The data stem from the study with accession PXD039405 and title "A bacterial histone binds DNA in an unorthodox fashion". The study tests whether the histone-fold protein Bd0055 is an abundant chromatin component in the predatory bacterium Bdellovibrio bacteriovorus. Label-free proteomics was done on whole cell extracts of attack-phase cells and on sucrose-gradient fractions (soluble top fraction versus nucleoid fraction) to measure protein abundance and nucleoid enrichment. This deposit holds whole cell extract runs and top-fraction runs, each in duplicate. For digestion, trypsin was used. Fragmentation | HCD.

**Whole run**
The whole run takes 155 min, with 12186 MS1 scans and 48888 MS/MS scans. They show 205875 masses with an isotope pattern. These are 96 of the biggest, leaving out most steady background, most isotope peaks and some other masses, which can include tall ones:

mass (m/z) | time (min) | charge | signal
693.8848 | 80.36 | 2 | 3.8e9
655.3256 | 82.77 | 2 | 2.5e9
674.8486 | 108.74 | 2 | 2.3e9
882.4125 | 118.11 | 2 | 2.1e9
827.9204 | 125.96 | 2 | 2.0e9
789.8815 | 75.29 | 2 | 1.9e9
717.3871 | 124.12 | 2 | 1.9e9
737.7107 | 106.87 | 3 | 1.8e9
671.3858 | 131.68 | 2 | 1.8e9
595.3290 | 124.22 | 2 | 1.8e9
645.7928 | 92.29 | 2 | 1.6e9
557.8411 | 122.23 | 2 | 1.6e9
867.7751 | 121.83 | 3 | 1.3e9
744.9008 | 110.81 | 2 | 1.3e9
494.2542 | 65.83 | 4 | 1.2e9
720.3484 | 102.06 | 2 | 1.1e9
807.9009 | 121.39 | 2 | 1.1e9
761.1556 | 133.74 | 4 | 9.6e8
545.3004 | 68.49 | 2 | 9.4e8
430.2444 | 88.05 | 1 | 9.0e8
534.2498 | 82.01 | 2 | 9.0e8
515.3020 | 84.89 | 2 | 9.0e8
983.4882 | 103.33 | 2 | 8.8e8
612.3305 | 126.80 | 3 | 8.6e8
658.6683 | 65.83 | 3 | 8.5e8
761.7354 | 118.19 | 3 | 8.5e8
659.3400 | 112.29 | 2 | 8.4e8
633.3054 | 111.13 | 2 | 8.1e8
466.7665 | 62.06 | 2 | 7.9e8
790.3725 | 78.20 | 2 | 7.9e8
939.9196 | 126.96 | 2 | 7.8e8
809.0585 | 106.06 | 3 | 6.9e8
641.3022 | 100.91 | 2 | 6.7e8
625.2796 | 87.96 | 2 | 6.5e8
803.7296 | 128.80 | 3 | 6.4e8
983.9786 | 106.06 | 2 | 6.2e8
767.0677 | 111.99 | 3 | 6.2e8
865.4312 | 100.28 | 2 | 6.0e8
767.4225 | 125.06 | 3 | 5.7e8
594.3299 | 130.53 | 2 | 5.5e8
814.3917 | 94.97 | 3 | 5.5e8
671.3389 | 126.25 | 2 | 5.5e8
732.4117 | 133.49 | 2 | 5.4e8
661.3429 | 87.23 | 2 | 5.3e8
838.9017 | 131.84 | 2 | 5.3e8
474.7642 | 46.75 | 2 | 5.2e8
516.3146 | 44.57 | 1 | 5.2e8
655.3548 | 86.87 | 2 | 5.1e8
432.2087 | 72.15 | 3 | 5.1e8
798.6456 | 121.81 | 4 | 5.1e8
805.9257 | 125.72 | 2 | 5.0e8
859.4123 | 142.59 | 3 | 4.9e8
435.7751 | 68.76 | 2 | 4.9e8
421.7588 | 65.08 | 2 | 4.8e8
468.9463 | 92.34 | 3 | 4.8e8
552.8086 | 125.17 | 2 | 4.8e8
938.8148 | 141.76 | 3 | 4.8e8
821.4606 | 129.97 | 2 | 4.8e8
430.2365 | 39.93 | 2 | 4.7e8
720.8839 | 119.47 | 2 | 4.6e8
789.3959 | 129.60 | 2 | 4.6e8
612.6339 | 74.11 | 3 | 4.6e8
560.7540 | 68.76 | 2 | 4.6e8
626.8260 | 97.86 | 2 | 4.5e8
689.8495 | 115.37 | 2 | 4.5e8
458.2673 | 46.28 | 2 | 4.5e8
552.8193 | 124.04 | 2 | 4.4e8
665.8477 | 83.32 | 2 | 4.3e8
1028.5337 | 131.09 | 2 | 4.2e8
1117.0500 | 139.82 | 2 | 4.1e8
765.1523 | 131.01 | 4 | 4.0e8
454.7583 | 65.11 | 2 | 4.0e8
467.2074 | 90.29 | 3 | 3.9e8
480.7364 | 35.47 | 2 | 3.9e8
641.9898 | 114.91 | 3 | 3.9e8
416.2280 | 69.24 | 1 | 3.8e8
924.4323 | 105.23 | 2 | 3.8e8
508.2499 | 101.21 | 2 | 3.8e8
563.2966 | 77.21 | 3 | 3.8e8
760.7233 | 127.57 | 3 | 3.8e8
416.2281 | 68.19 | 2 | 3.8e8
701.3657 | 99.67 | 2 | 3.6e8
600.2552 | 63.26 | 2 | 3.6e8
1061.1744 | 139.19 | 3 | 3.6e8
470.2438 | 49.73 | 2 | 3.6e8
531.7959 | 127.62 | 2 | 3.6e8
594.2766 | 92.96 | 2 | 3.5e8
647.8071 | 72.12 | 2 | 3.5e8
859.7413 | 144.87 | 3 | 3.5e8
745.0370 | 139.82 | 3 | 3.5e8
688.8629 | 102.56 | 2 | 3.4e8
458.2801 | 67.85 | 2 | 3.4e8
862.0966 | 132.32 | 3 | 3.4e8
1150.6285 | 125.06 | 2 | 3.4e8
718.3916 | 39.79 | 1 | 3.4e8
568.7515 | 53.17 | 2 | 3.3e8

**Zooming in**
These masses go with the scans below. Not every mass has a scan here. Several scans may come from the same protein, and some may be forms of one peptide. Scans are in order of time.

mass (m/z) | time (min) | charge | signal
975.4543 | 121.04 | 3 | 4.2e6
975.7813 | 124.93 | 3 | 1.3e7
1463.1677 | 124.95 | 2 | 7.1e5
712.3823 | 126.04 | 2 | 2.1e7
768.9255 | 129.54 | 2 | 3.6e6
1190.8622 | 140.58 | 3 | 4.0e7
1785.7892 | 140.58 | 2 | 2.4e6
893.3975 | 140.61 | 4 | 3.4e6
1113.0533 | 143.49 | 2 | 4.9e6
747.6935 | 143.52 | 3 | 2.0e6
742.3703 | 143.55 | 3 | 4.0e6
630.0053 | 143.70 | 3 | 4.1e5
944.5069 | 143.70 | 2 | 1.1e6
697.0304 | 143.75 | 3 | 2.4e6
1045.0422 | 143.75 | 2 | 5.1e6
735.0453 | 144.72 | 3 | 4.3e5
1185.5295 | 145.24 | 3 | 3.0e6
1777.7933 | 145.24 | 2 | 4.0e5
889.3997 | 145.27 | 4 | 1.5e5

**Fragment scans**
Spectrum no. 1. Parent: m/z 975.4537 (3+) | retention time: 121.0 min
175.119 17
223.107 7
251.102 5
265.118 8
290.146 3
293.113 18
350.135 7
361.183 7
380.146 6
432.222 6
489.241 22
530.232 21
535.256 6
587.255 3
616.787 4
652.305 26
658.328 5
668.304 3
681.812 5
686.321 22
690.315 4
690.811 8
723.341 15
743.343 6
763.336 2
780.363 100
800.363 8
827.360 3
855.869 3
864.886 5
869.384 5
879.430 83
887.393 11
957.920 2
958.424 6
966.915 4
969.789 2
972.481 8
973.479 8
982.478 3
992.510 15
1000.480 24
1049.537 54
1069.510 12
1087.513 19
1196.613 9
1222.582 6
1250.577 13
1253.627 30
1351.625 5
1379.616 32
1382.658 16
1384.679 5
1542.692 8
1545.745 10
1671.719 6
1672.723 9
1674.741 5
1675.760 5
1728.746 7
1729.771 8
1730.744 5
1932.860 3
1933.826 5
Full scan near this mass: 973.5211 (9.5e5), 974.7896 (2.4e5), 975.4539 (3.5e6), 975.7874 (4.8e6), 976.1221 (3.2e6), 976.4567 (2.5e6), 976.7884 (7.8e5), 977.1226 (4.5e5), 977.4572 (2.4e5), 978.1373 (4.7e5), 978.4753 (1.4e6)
Interpreted peaks:
175.119: y1 +R
290.146: y2 +D
361.183: y3 +A
432.222: y4 +A
489.241: y5 +G
652.305: y6 +Y
723.341: y7 +A
780.363: y8 +G
879.430: y9 +V
992.510: y10 +I
1049.537: y11 +G
1196.613: y12 +F
1253.627: y13 +G
1382.658: y14 +E
1545.745: y15 +Y
530.232: b5
587.255: b6 +G
686.321: b7 +V
743.343: b8 +G
800.363: b9 +G
887.393: b10 +S
1000.480: b11 +I
1087.513: b12 +S
1250.577: b13 +Y
1379.616: b14 +E
690.315: b14++
1542.692: b15 +Y
1671.719: b16 +E
1728.746: b17 +G
864.886: b17++
966.915: b19++ +FG
763.336: y8-NH3
668.304: b7-H2O
869.384: b10-H2O
982.478: b11-H2O
1069.510: b12-H2O
535.256: b12-H2O++
616.787: b13-H2O++
827.360: b16-H2O++
855.869: b17-H2O++
957.920: b19-H2O++
658.328: a7
972.481: a11
1222.582: a13
1351.625: a14
223.107: internal SY-CO
251.102: internal SY
265.118: internal YE-CO
293.113: internal YE
350.135: internal YEG
380.146: internal SYE
690.811: b14++ 13C
973.479: a11 13C
1672.723: b16 13C
Putative peptide: RSNGDGVGGSISYEYEGFGIVGAYGAADR
ID confidence: 99%
Lower-ranked matches: none

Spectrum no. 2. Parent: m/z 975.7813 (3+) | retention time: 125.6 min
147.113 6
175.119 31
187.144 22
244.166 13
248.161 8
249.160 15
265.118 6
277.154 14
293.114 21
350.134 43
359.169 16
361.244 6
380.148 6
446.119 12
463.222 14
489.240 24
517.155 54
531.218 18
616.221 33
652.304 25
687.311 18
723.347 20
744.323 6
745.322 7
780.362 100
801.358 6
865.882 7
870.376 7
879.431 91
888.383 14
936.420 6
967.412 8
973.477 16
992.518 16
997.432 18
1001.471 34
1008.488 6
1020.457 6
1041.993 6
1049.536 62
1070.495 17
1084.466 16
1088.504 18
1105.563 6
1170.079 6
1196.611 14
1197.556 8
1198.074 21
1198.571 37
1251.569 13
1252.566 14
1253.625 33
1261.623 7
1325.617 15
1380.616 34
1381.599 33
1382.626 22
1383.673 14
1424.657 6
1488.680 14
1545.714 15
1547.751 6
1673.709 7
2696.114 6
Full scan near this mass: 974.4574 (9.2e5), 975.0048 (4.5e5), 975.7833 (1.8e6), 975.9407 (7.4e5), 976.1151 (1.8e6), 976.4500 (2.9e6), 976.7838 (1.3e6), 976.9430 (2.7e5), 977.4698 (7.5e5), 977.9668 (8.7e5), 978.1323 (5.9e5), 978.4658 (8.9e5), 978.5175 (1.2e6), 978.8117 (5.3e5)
Relative to scan 1, this peptide measures about 0.98 Da heavier. Shared peaks include that scan's y7, y8, y9, y10, y11, y12, y13 and y15. Moved by the same mass: that scan's b5 to 531.218, b7 to 687.311, b8 to 744.323, b9 to 801.358, b10 to 888.383.
Interpreted peaks:
175.119: y1 +R
489.240: y5
652.304: y6 +Y
723.347: y7 +A
780.362: y8 +G
879.431: y9 +V
992.518: y10 +I
1049.536: y11 +G
1196.611: y12 +F
1253.625: y13 +G
1545.714: y15 +YE
1198.074: y24++
359.169: b3 +RSN[Deamidated]
531.218: b5 +GD
687.311: b7 +GV
744.323: b8 +G
801.358: b9 +G
888.383: b10 +S
1001.471: b11 +I
1088.504: b12 +S
1251.569: b13 +Y
1380.616: b14 +E
967.412: b19++
870.376: b10-H2O
1070.495: b12-H2O
973.477: a11
265.118: internal YE-CO
293.114: internal YE
350.134: internal YEG
380.148: internal SYE
1198.571: y24++ 13C
1252.566: b13 13C
Putative peptide: RSN[Deamidated]GDGVGGSISYEYEGFGIVGAYGAADR
ID confidence: 90%
Lower-ranked matches: none

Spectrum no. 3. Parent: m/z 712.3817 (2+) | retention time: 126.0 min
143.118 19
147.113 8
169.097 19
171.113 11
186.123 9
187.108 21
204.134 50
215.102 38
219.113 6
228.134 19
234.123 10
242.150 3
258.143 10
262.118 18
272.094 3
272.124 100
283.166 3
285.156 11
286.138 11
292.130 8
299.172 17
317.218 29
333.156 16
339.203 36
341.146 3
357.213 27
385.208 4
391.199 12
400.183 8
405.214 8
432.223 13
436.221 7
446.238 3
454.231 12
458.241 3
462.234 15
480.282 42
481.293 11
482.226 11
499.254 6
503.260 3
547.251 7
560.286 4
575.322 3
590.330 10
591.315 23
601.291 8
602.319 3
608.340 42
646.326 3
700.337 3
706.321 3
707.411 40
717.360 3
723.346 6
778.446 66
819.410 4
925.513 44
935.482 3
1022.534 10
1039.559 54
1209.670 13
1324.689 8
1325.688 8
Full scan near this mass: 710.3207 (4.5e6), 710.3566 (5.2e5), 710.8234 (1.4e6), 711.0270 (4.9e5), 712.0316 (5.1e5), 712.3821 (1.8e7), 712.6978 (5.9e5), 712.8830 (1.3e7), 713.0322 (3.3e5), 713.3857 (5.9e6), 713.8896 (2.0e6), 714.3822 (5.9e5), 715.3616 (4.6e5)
Interpreted peaks:
147.113: y1 +K
204.134: y2 +G
317.218: y3 +L
480.282: y4 +Y
608.340: y5 +Q
707.411: y6 +V
778.446: y7 +A
925.513: y8 +F
1039.559: y9 +N
1209.670: y11 +GL
1324.689: y12 +D
215.102: b2 +VD
272.124: b3 +G
385.208: b4 +L
499.254: b5 +N
646.326: b6 +F
717.360: b7 +A
186.123: y2-H2O
591.315: y5-NH3
1022.534: y9-NH3
482.226: b5-NH3
700.337: b7-NH3
187.108: a2
357.213: a4
143.118: internal GL-CO
171.113: internal GL
219.113: internal FA
228.134: internal LN
234.123: internal NF-CO
262.118: internal NF
285.156: internal GLN
286.138: internal DGL
292.130: internal QY
299.172: internal AVQ
333.156: internal NFA
391.199: internal VQY
400.183: internal DGLN
405.214: internal QYL
432.223: internal GLNF
446.238: internal LNFA
462.234: internal AVQY
1325.688: y12 13C
Putative peptide: VDGLNFAVQYLGK
ID confidence: 99%
Lower-ranked matches: none

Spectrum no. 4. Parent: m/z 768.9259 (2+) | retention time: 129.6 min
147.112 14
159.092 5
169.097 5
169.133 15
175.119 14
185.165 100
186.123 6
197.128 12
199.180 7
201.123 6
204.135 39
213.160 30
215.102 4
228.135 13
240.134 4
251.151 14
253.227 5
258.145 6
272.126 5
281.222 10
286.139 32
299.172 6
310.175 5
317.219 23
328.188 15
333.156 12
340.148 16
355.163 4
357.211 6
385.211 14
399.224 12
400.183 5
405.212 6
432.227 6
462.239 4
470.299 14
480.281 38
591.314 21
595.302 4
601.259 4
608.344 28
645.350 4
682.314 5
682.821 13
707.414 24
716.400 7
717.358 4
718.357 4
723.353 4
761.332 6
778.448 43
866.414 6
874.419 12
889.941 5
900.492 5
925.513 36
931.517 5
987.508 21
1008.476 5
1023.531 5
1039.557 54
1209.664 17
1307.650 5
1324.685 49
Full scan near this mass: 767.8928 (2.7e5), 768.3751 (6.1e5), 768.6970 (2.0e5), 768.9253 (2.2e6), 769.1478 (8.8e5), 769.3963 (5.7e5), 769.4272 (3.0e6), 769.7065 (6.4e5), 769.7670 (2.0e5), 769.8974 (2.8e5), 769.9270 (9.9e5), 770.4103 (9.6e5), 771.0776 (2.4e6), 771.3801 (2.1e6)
Relative to scan 3, the neutral mass is about 113.09 Da heavier. Shared peaks include that scan's y4, y5, y6, y7, y8, y9, y11 and y12. Shifted by that mass: that scan's b2 to 328.188 (b3 here), b3 to 385.211 (b4 here).
Interpreted peaks:
147.112: y1 +K
204.135: y2 +G
317.219: y3 +L
480.281: y4 +Y
608.344: y5 +Q
707.414: y6 +V
778.448: y7 +A
925.513: y8 +F
1039.557: y9 +N
1209.664: y11 +GL
1324.685: y12 +D
213.160: b2 +LV
328.188: b3 +D
385.211: b4 +G
186.123: y2-H2O
591.314: y5-NH3
1307.650: y12-NH3
310.175: b3-H2O
595.302: b6-NH3
185.165: a2
357.211: a4
215.102: internal VD
228.135: internal LN
272.126: internal VDG
286.139: internal DGL
299.172: internal AVQ
333.156: internal NFA
400.183: internal DGLN
405.212: internal QYL
432.227: internal GLNF
462.239: internal AVQY
Putative peptide: LVDGLNFAVQYLGK
ID confidence: 99%
Lower-ranked matches: none

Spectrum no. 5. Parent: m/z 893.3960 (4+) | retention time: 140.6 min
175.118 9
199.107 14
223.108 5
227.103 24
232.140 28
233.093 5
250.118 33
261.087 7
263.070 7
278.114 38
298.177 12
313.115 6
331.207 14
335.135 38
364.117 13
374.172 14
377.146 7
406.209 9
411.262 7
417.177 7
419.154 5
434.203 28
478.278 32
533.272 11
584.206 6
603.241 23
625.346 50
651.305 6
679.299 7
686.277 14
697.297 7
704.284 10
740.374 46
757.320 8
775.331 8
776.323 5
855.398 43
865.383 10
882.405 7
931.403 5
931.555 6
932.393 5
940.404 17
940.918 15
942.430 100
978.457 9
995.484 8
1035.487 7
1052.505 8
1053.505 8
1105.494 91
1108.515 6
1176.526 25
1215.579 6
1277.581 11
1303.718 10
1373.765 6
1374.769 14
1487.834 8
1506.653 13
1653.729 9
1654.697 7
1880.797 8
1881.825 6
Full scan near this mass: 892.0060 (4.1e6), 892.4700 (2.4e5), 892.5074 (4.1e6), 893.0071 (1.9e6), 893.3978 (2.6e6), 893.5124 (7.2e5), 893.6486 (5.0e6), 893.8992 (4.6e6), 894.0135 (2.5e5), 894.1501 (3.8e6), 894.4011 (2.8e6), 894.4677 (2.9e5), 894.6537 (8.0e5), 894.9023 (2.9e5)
Interpreted peaks:
175.118: y1 +R
232.140: y2 +G
331.207: y3 +V
478.278: y4 +F
625.346: y5 +F
740.374: y6 +D
855.398: y7 +D
942.430: y8 +S
1105.494: y9 +Y
1176.526: y10 +A
1277.581: y11 +T
1506.653: y14 +GGD
1653.729: y15 +F
940.404: y17++ +PE
278.114: b2 +NY
335.135: b3 +G
434.203: b4 +V
533.272: b5 +V
882.405: b8 +YDA
995.484: b9 +L
1052.505: b10 +G
1215.579: b11 +Y
931.403: y17-H2O++
261.087: b2-NH3
417.177: b4-NH3
978.457: b9-NH3
1035.487: b10-NH3
250.118: a2
406.209: a4
199.107: internal PE-CO
227.103: internal PE
263.070: internal DM[Oxidation]
364.117: internal TDM[Oxidation]
374.172: internal PEF
377.146: internal FGGD
603.241: internal PEFGGD
1053.505: b10 13C
Putative peptide: NYGVVYDALGYTDM[Oxidation]LPEFGGDTAYSDDFFVGR
ID confidence: 99%
Lower-ranked matches: none

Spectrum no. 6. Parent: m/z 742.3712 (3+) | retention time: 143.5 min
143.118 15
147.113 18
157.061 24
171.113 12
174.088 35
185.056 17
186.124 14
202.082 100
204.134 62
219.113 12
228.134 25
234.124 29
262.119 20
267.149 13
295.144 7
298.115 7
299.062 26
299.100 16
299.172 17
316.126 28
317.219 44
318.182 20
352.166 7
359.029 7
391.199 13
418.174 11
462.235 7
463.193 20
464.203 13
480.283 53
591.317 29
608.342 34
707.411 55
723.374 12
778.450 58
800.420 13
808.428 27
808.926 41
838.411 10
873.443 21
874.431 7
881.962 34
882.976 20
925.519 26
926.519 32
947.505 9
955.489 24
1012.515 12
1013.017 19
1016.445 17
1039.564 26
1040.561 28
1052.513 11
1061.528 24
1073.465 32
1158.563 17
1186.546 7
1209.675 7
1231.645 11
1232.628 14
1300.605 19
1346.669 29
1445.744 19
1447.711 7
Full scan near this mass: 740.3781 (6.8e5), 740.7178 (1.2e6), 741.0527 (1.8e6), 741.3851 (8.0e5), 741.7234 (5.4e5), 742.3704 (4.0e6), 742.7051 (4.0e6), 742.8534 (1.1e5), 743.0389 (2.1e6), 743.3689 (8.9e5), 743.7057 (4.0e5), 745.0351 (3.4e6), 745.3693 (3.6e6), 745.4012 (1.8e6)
Against scan 4, this peptide measures about 688.25 Da heavier. The peaks in common include scan 4's y3, y4, y5, y6, y7, y8, y9 and y11. Shifted by that mass: that scan's b3 to 1016.445 (b9 here), b4 to 1073.465 (b10 here).
Interpreted peaks:
147.113: y1 +K
204.134: y2 +G
317.219: y3 +L
480.283: y4 +Y
608.342: y5 +Q
707.411: y6 +V
778.450: y7 +A
925.519: y8 +F
1039.564: y9 +N
1209.675: y11 +GL
1346.669: y12 +D[Cation:Na]
1445.744: y13 +V
723.374: y13++
808.428: y15++ +GL
881.962: y16++ +F
955.489: y17++ +F
1012.515: y18++ +N
202.082: b2 +NS
316.126: b3 +N
463.193: b4 +F
1016.445: b9
1073.465: b10 +G
1186.546: b11 +L
1300.605: b12 +N
186.124: y2-H2O
591.317: y5-NH3
873.443: y16-NH3++
185.056: b2-NH3
298.115: b3-H2O
299.100: b3-NH3
174.088: a2
1158.563: a11
143.118: internal GL-CO
171.113: internal GL
219.113: internal FA
228.134: internal LN
234.124: internal NF-CO
262.119: internal NF
267.149: internal FF-CO
295.144: internal FF
299.172: internal AVQ
318.182: internal FGL
352.166: internal FFG
391.199: internal VQY
462.235: internal AVQY
808.926: y15++ 13C
1013.017: y18++ 13C
1040.561: y9 13C
Putative peptide: NSNFFGLVDGLNFAVQYLGK + a sodium ion in place of a proton (+21.982 Da) (site open)
ID confidence: 90%
Lower-ranked matches: none

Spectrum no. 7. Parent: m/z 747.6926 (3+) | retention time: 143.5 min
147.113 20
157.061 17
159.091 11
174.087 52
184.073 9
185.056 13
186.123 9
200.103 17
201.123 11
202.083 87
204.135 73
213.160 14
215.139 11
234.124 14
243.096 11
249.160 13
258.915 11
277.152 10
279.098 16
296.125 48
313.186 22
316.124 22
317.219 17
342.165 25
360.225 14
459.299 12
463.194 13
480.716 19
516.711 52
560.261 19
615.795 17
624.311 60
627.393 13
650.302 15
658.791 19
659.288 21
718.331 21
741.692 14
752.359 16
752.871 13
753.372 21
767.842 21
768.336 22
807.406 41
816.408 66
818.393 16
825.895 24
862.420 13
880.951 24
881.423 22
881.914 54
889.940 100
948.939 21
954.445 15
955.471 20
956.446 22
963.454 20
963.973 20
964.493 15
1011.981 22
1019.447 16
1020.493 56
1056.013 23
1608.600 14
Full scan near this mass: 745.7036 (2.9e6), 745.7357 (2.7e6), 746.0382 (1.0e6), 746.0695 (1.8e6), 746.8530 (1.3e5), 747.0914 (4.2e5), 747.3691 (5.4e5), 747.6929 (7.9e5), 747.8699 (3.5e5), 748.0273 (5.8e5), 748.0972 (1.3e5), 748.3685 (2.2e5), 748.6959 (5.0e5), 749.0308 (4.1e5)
Interpreted peaks: nothing assigned
Putative peptide: unknown

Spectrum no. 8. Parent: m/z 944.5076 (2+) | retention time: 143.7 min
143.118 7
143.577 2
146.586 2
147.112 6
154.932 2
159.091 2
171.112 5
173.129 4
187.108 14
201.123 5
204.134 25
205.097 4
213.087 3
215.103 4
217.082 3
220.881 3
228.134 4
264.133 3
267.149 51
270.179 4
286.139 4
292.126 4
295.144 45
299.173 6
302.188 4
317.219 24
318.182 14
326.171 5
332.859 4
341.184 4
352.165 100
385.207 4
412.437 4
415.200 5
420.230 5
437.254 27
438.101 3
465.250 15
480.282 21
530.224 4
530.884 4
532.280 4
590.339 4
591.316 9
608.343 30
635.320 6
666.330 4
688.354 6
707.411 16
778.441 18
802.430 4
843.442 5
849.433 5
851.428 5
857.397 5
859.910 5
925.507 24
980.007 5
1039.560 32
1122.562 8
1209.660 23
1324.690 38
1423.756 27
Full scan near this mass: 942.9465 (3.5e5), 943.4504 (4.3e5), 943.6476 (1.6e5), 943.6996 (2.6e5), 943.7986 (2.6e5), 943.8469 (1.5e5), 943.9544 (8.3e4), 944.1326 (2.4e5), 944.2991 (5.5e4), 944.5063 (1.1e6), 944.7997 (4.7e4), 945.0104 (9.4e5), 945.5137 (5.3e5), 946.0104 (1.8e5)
Relative to scan 4, the neutral mass is about 351.16 Da heavier. Recurring here: that scan's y4, y5, y6, y7, y8, y9, y11 and y12.
Interpreted peaks:
147.112: y1 +K
204.134: y2 +G
317.219: y3 +L
480.282: y4 +Y
608.343: y5 +Q
707.411: y6 +V
778.441: y7 +A
925.507: y8 +F
1039.560: y9 +N
1209.660: y11 +GL
1324.690: y12 +D
1423.756: y13 +V
295.144: b2 +FF
352.165: b3 +G
465.250: b4 +L
187.108: y2-NH3
591.316: y5-NH3
267.149: a2
437.254: a4
143.118: internal GL-CO
171.112: internal GL
205.097: internal FG
215.103: internal VD
228.134: internal LN
264.133: internal QY-CO
270.179: internal GLV
286.139: internal DGL
292.126: internal QY
299.173: internal AVQ
318.182: internal FGL
385.207: internal GLVD
Putative peptide: FFGLVDGLNFAVQYLGK
ID confidence: 99%
Lower-ranked matches: none

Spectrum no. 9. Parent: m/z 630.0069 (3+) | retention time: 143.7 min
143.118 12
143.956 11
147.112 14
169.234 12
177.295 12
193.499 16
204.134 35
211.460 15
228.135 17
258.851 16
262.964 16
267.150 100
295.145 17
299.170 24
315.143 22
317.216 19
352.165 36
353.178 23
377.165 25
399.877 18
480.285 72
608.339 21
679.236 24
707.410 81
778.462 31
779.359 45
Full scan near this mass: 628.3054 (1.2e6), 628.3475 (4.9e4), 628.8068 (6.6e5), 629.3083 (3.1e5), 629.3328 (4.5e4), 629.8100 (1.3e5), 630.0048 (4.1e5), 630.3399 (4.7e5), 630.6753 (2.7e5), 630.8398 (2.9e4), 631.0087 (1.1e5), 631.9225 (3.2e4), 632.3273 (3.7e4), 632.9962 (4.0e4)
Same neutral mass as scan 8, at another charge and at about the same time. Shared peaks include that scan's b2, b3, y1, y2, y3, y4, y5 and y6.
Interpreted peaks:
147.112: y1 +K
204.134: y2 +G
317.216: y3 +L
480.285: y4 +Y
608.339: y5 +Q
707.410: y6 +V
295.145: b2 +FF
352.165: b3 +G
267.150: a2
228.135: internal LN
299.170: internal AVQ
Putative peptide: FFGLVDGLNFAVQYLGK
ID confidence: 99%
Lower-ranked matches: none

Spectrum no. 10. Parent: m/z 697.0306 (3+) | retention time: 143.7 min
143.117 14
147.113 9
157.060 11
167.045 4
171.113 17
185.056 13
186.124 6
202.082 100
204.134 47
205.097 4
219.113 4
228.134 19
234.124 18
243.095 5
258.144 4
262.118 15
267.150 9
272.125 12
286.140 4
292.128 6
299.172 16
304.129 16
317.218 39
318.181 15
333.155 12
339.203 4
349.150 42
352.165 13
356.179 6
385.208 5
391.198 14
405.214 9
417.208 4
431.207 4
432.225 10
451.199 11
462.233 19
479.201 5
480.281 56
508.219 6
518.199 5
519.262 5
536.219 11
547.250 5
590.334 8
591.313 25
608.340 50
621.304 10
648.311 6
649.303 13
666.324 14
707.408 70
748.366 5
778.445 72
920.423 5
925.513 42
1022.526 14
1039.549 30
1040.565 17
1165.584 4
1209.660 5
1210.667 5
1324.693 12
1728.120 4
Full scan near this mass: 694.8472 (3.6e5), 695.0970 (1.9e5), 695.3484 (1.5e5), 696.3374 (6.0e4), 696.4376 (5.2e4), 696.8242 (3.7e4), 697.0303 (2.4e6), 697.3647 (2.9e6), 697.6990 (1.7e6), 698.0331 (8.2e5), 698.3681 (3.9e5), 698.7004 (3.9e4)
Compared with scan 8, the neutral mass is about 201.07 Da heavier. Shared peaks include that scan's y4, y5, y6, y7, y8, y9, y11 and y12. Shifted by that mass: scan 8's b4 to 666.324 (b6 here).
Interpreted peaks:
147.113: y1 +K
204.134: y2 +G
317.218: y3 +L
480.281: y4 +Y
608.340: y5 +Q
707.408: y6 +V
778.445: y7 +A
925.513: y8 +F
1039.549: y9 +N
1209.660: y11 +GL
1324.693: y12 +D
202.082: b2 +SN
349.150: b3 +F
666.324: b6 +FGL
186.124: y2-H2O
591.313: y5-NH3
1022.526: y9-NH3
185.056: b2-NH3
648.311: b6-H2O
649.303: b6-NH3
748.366: b7-NH3
143.117: internal GL-CO
171.113: internal GL
205.097: internal FG
219.113: internal FA
228.134: internal LN
234.124: internal NF-CO
262.118: internal NF
272.125: internal VDG
286.140: internal DGL
292.128: internal QY
299.172: internal AVQ
318.181: internal FGL
333.155: internal NFA
352.165: internal FFG
385.208: internal GLVD
391.198: internal VQY
405.214: internal QYL
432.225: internal GLNF
462.233: internal AVQY
1210.667: y11 13C
Putative peptide: SNFFGLVDGLNFAVQYLGK
ID confidence: 99%
Lower-ranked matches: none

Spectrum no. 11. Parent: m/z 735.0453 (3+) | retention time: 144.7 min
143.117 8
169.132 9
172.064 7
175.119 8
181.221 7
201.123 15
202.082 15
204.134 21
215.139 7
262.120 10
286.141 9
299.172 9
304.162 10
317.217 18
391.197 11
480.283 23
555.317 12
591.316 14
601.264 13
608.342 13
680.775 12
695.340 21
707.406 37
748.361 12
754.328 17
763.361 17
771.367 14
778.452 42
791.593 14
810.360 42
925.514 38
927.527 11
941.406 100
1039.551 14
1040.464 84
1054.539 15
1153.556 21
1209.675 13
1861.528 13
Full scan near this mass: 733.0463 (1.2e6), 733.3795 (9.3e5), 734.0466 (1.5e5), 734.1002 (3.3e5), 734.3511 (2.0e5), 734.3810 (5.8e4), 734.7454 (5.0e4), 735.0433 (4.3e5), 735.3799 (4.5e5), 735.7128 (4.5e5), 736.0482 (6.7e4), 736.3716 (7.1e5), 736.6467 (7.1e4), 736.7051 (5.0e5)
Against scan 6, the neutral mass is about 21.98 Da lighter. The peaks in common include scan 6's y3, y4, y5, y6, y7, y8, y9 and y11.
Interpreted peaks:
204.134: y2 +GK
317.217: y3 +L
480.283: y4 +Y
608.342: y5 +Q
707.406: y6 +V
778.452: y7 +A
925.514: y8 +F
1039.551: y9 +N
1209.675: y11 +GL
202.082: b2 +NS
591.316: y5-NH3
286.141: internal DGL
299.172: internal AVQ
391.197: internal VQY
Putative peptide: NSNFFGLVDGLNFAVQYLGK
ID confidence: 99%
Lower-ranked matches: none

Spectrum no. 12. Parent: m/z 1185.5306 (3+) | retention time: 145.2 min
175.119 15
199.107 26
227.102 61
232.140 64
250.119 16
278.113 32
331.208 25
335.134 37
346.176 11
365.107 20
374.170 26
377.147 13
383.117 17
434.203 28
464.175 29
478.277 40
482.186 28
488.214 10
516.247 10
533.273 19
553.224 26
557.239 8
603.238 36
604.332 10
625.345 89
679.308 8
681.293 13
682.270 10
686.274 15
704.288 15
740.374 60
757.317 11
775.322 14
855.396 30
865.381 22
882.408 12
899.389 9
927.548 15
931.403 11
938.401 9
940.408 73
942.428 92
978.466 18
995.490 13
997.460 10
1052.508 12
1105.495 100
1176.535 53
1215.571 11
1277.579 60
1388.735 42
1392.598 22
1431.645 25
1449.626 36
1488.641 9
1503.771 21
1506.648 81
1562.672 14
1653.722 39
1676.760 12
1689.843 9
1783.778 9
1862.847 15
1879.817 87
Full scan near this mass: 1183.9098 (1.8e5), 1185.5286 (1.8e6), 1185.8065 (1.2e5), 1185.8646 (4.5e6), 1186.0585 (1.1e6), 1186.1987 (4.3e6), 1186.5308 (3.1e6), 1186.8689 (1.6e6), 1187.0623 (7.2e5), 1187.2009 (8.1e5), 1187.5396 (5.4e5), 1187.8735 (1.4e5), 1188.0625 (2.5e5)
Relative to scan 5, this peptide measures about 15.98 Da lighter. The peaks in common include scan 5's y7, y8, y9, y10, y11, y14, y15 and y17++.
Interpreted peaks:
175.119: y1 +R
232.140: y2 +G
331.208: y3 +V
478.277: y4 +F
625.345: y5 +F
740.374: y6 +D
855.396: y7 +D
942.428: y8 +S
1105.495: y9 +Y
1176.535: y10 +A
1277.579: y11 +T
1392.598: y12 +D
1449.626: y13 +G
1506.648: y14 +G
1653.722: y15 +F
1879.817: y17 +PE
940.408: y17++
278.113: b2 +NY
335.134: b3 +G
434.203: b4 +V
533.273: b5 +V
882.408: b8 +YDA
995.490: b9 +L
1052.508: b10 +G
1215.571: b11 +Y
1431.645: b13 +TD
1562.672: b14 +M
1488.641: y14-H2O
931.403: y17-H2O++
516.247: b5-NH3
679.308: b6-NH3
865.381: b8-NH3
978.466: b9-NH3
250.119: a2
199.107: internal PE-CO
227.102: internal PE
374.170: internal PEF
377.147: internal FGGD
488.214: internal PEFGG
603.238: internal PEFGGD
Putative peptide: NYGVVYDALGYTDMLPEFGGDTAYSDDFFVGR
ID confidence: 99%
Lower-ranked matches: none

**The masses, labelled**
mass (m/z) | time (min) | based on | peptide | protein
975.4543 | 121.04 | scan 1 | RSNGDGVGGSISYEYEGFGIVGAYGAADR | ompF
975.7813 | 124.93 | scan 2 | RSN[Deamidated]GDGVGGSISYEYEGFGIVGAYGAADR | ompF
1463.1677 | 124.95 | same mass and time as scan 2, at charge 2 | RSN[Deamidated]GDGVGGSISYEYEGFGIVGAYGAADR | ompF
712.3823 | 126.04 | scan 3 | VDGLNFAVQYLGK | ompF
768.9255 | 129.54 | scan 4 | LVDGLNFAVQYLGK | ompF
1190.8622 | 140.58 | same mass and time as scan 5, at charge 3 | NYGVVYDALGYTDM[Oxidation]LPEFGGDTAYSDDFFVGR | ompF
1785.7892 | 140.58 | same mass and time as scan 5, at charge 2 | NYGVVYDALGYTDM[Oxidation]LPEFGGDTAYSDDFFVGR | ompF
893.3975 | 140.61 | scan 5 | NYGVVYDALGYTDM[Oxidation]LPEFGGDTAYSDDFFVGR | ompF
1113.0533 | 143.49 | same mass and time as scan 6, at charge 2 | NSNFFGLVDGLNFAVQYLGK and a sodium ion in place of a proton (+21.982 Da), position not fixed by the fragments | ompF
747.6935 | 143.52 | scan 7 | unknown | -
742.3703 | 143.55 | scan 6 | NSNFFGLVDGLNFAVQYLGK + a sodium ion in place of a proton (+21.982 Da) (site open) | ompF
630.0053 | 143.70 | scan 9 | FFGLVDGLNFAVQYLGK | ompF
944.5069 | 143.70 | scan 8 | FFGLVDGLNFAVQYLGK | ompF
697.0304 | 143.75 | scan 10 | SNFFGLVDGLNFAVQYLGK | ompF
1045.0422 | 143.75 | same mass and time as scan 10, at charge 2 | SNFFGLVDGLNFAVQYLGK | ompF
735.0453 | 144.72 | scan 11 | NSNFFGLVDGLNFAVQYLGK | ompF
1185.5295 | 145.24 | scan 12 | NYGVVYDALGYTDMLPEFGGDTAYSDDFFVGR | ompF
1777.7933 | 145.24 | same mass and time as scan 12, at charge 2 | NYGVVYDALGYTDMLPEFGGDTAYSDDFFVGR | ompF
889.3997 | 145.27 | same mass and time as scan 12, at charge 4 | NYGVVYDALGYTDMLPEFGGDTAYSDDFFVGR | ompF

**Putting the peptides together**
- Scans 1, 2, 3, 4, 5, 6, 8, 9, 10, 11 and 12: 7 peptides of Outer membrane porin F (ompF, P02931, Escherichia coli). These scans cover residues 123-154, 163-182 and 190-218 of its 362 residues.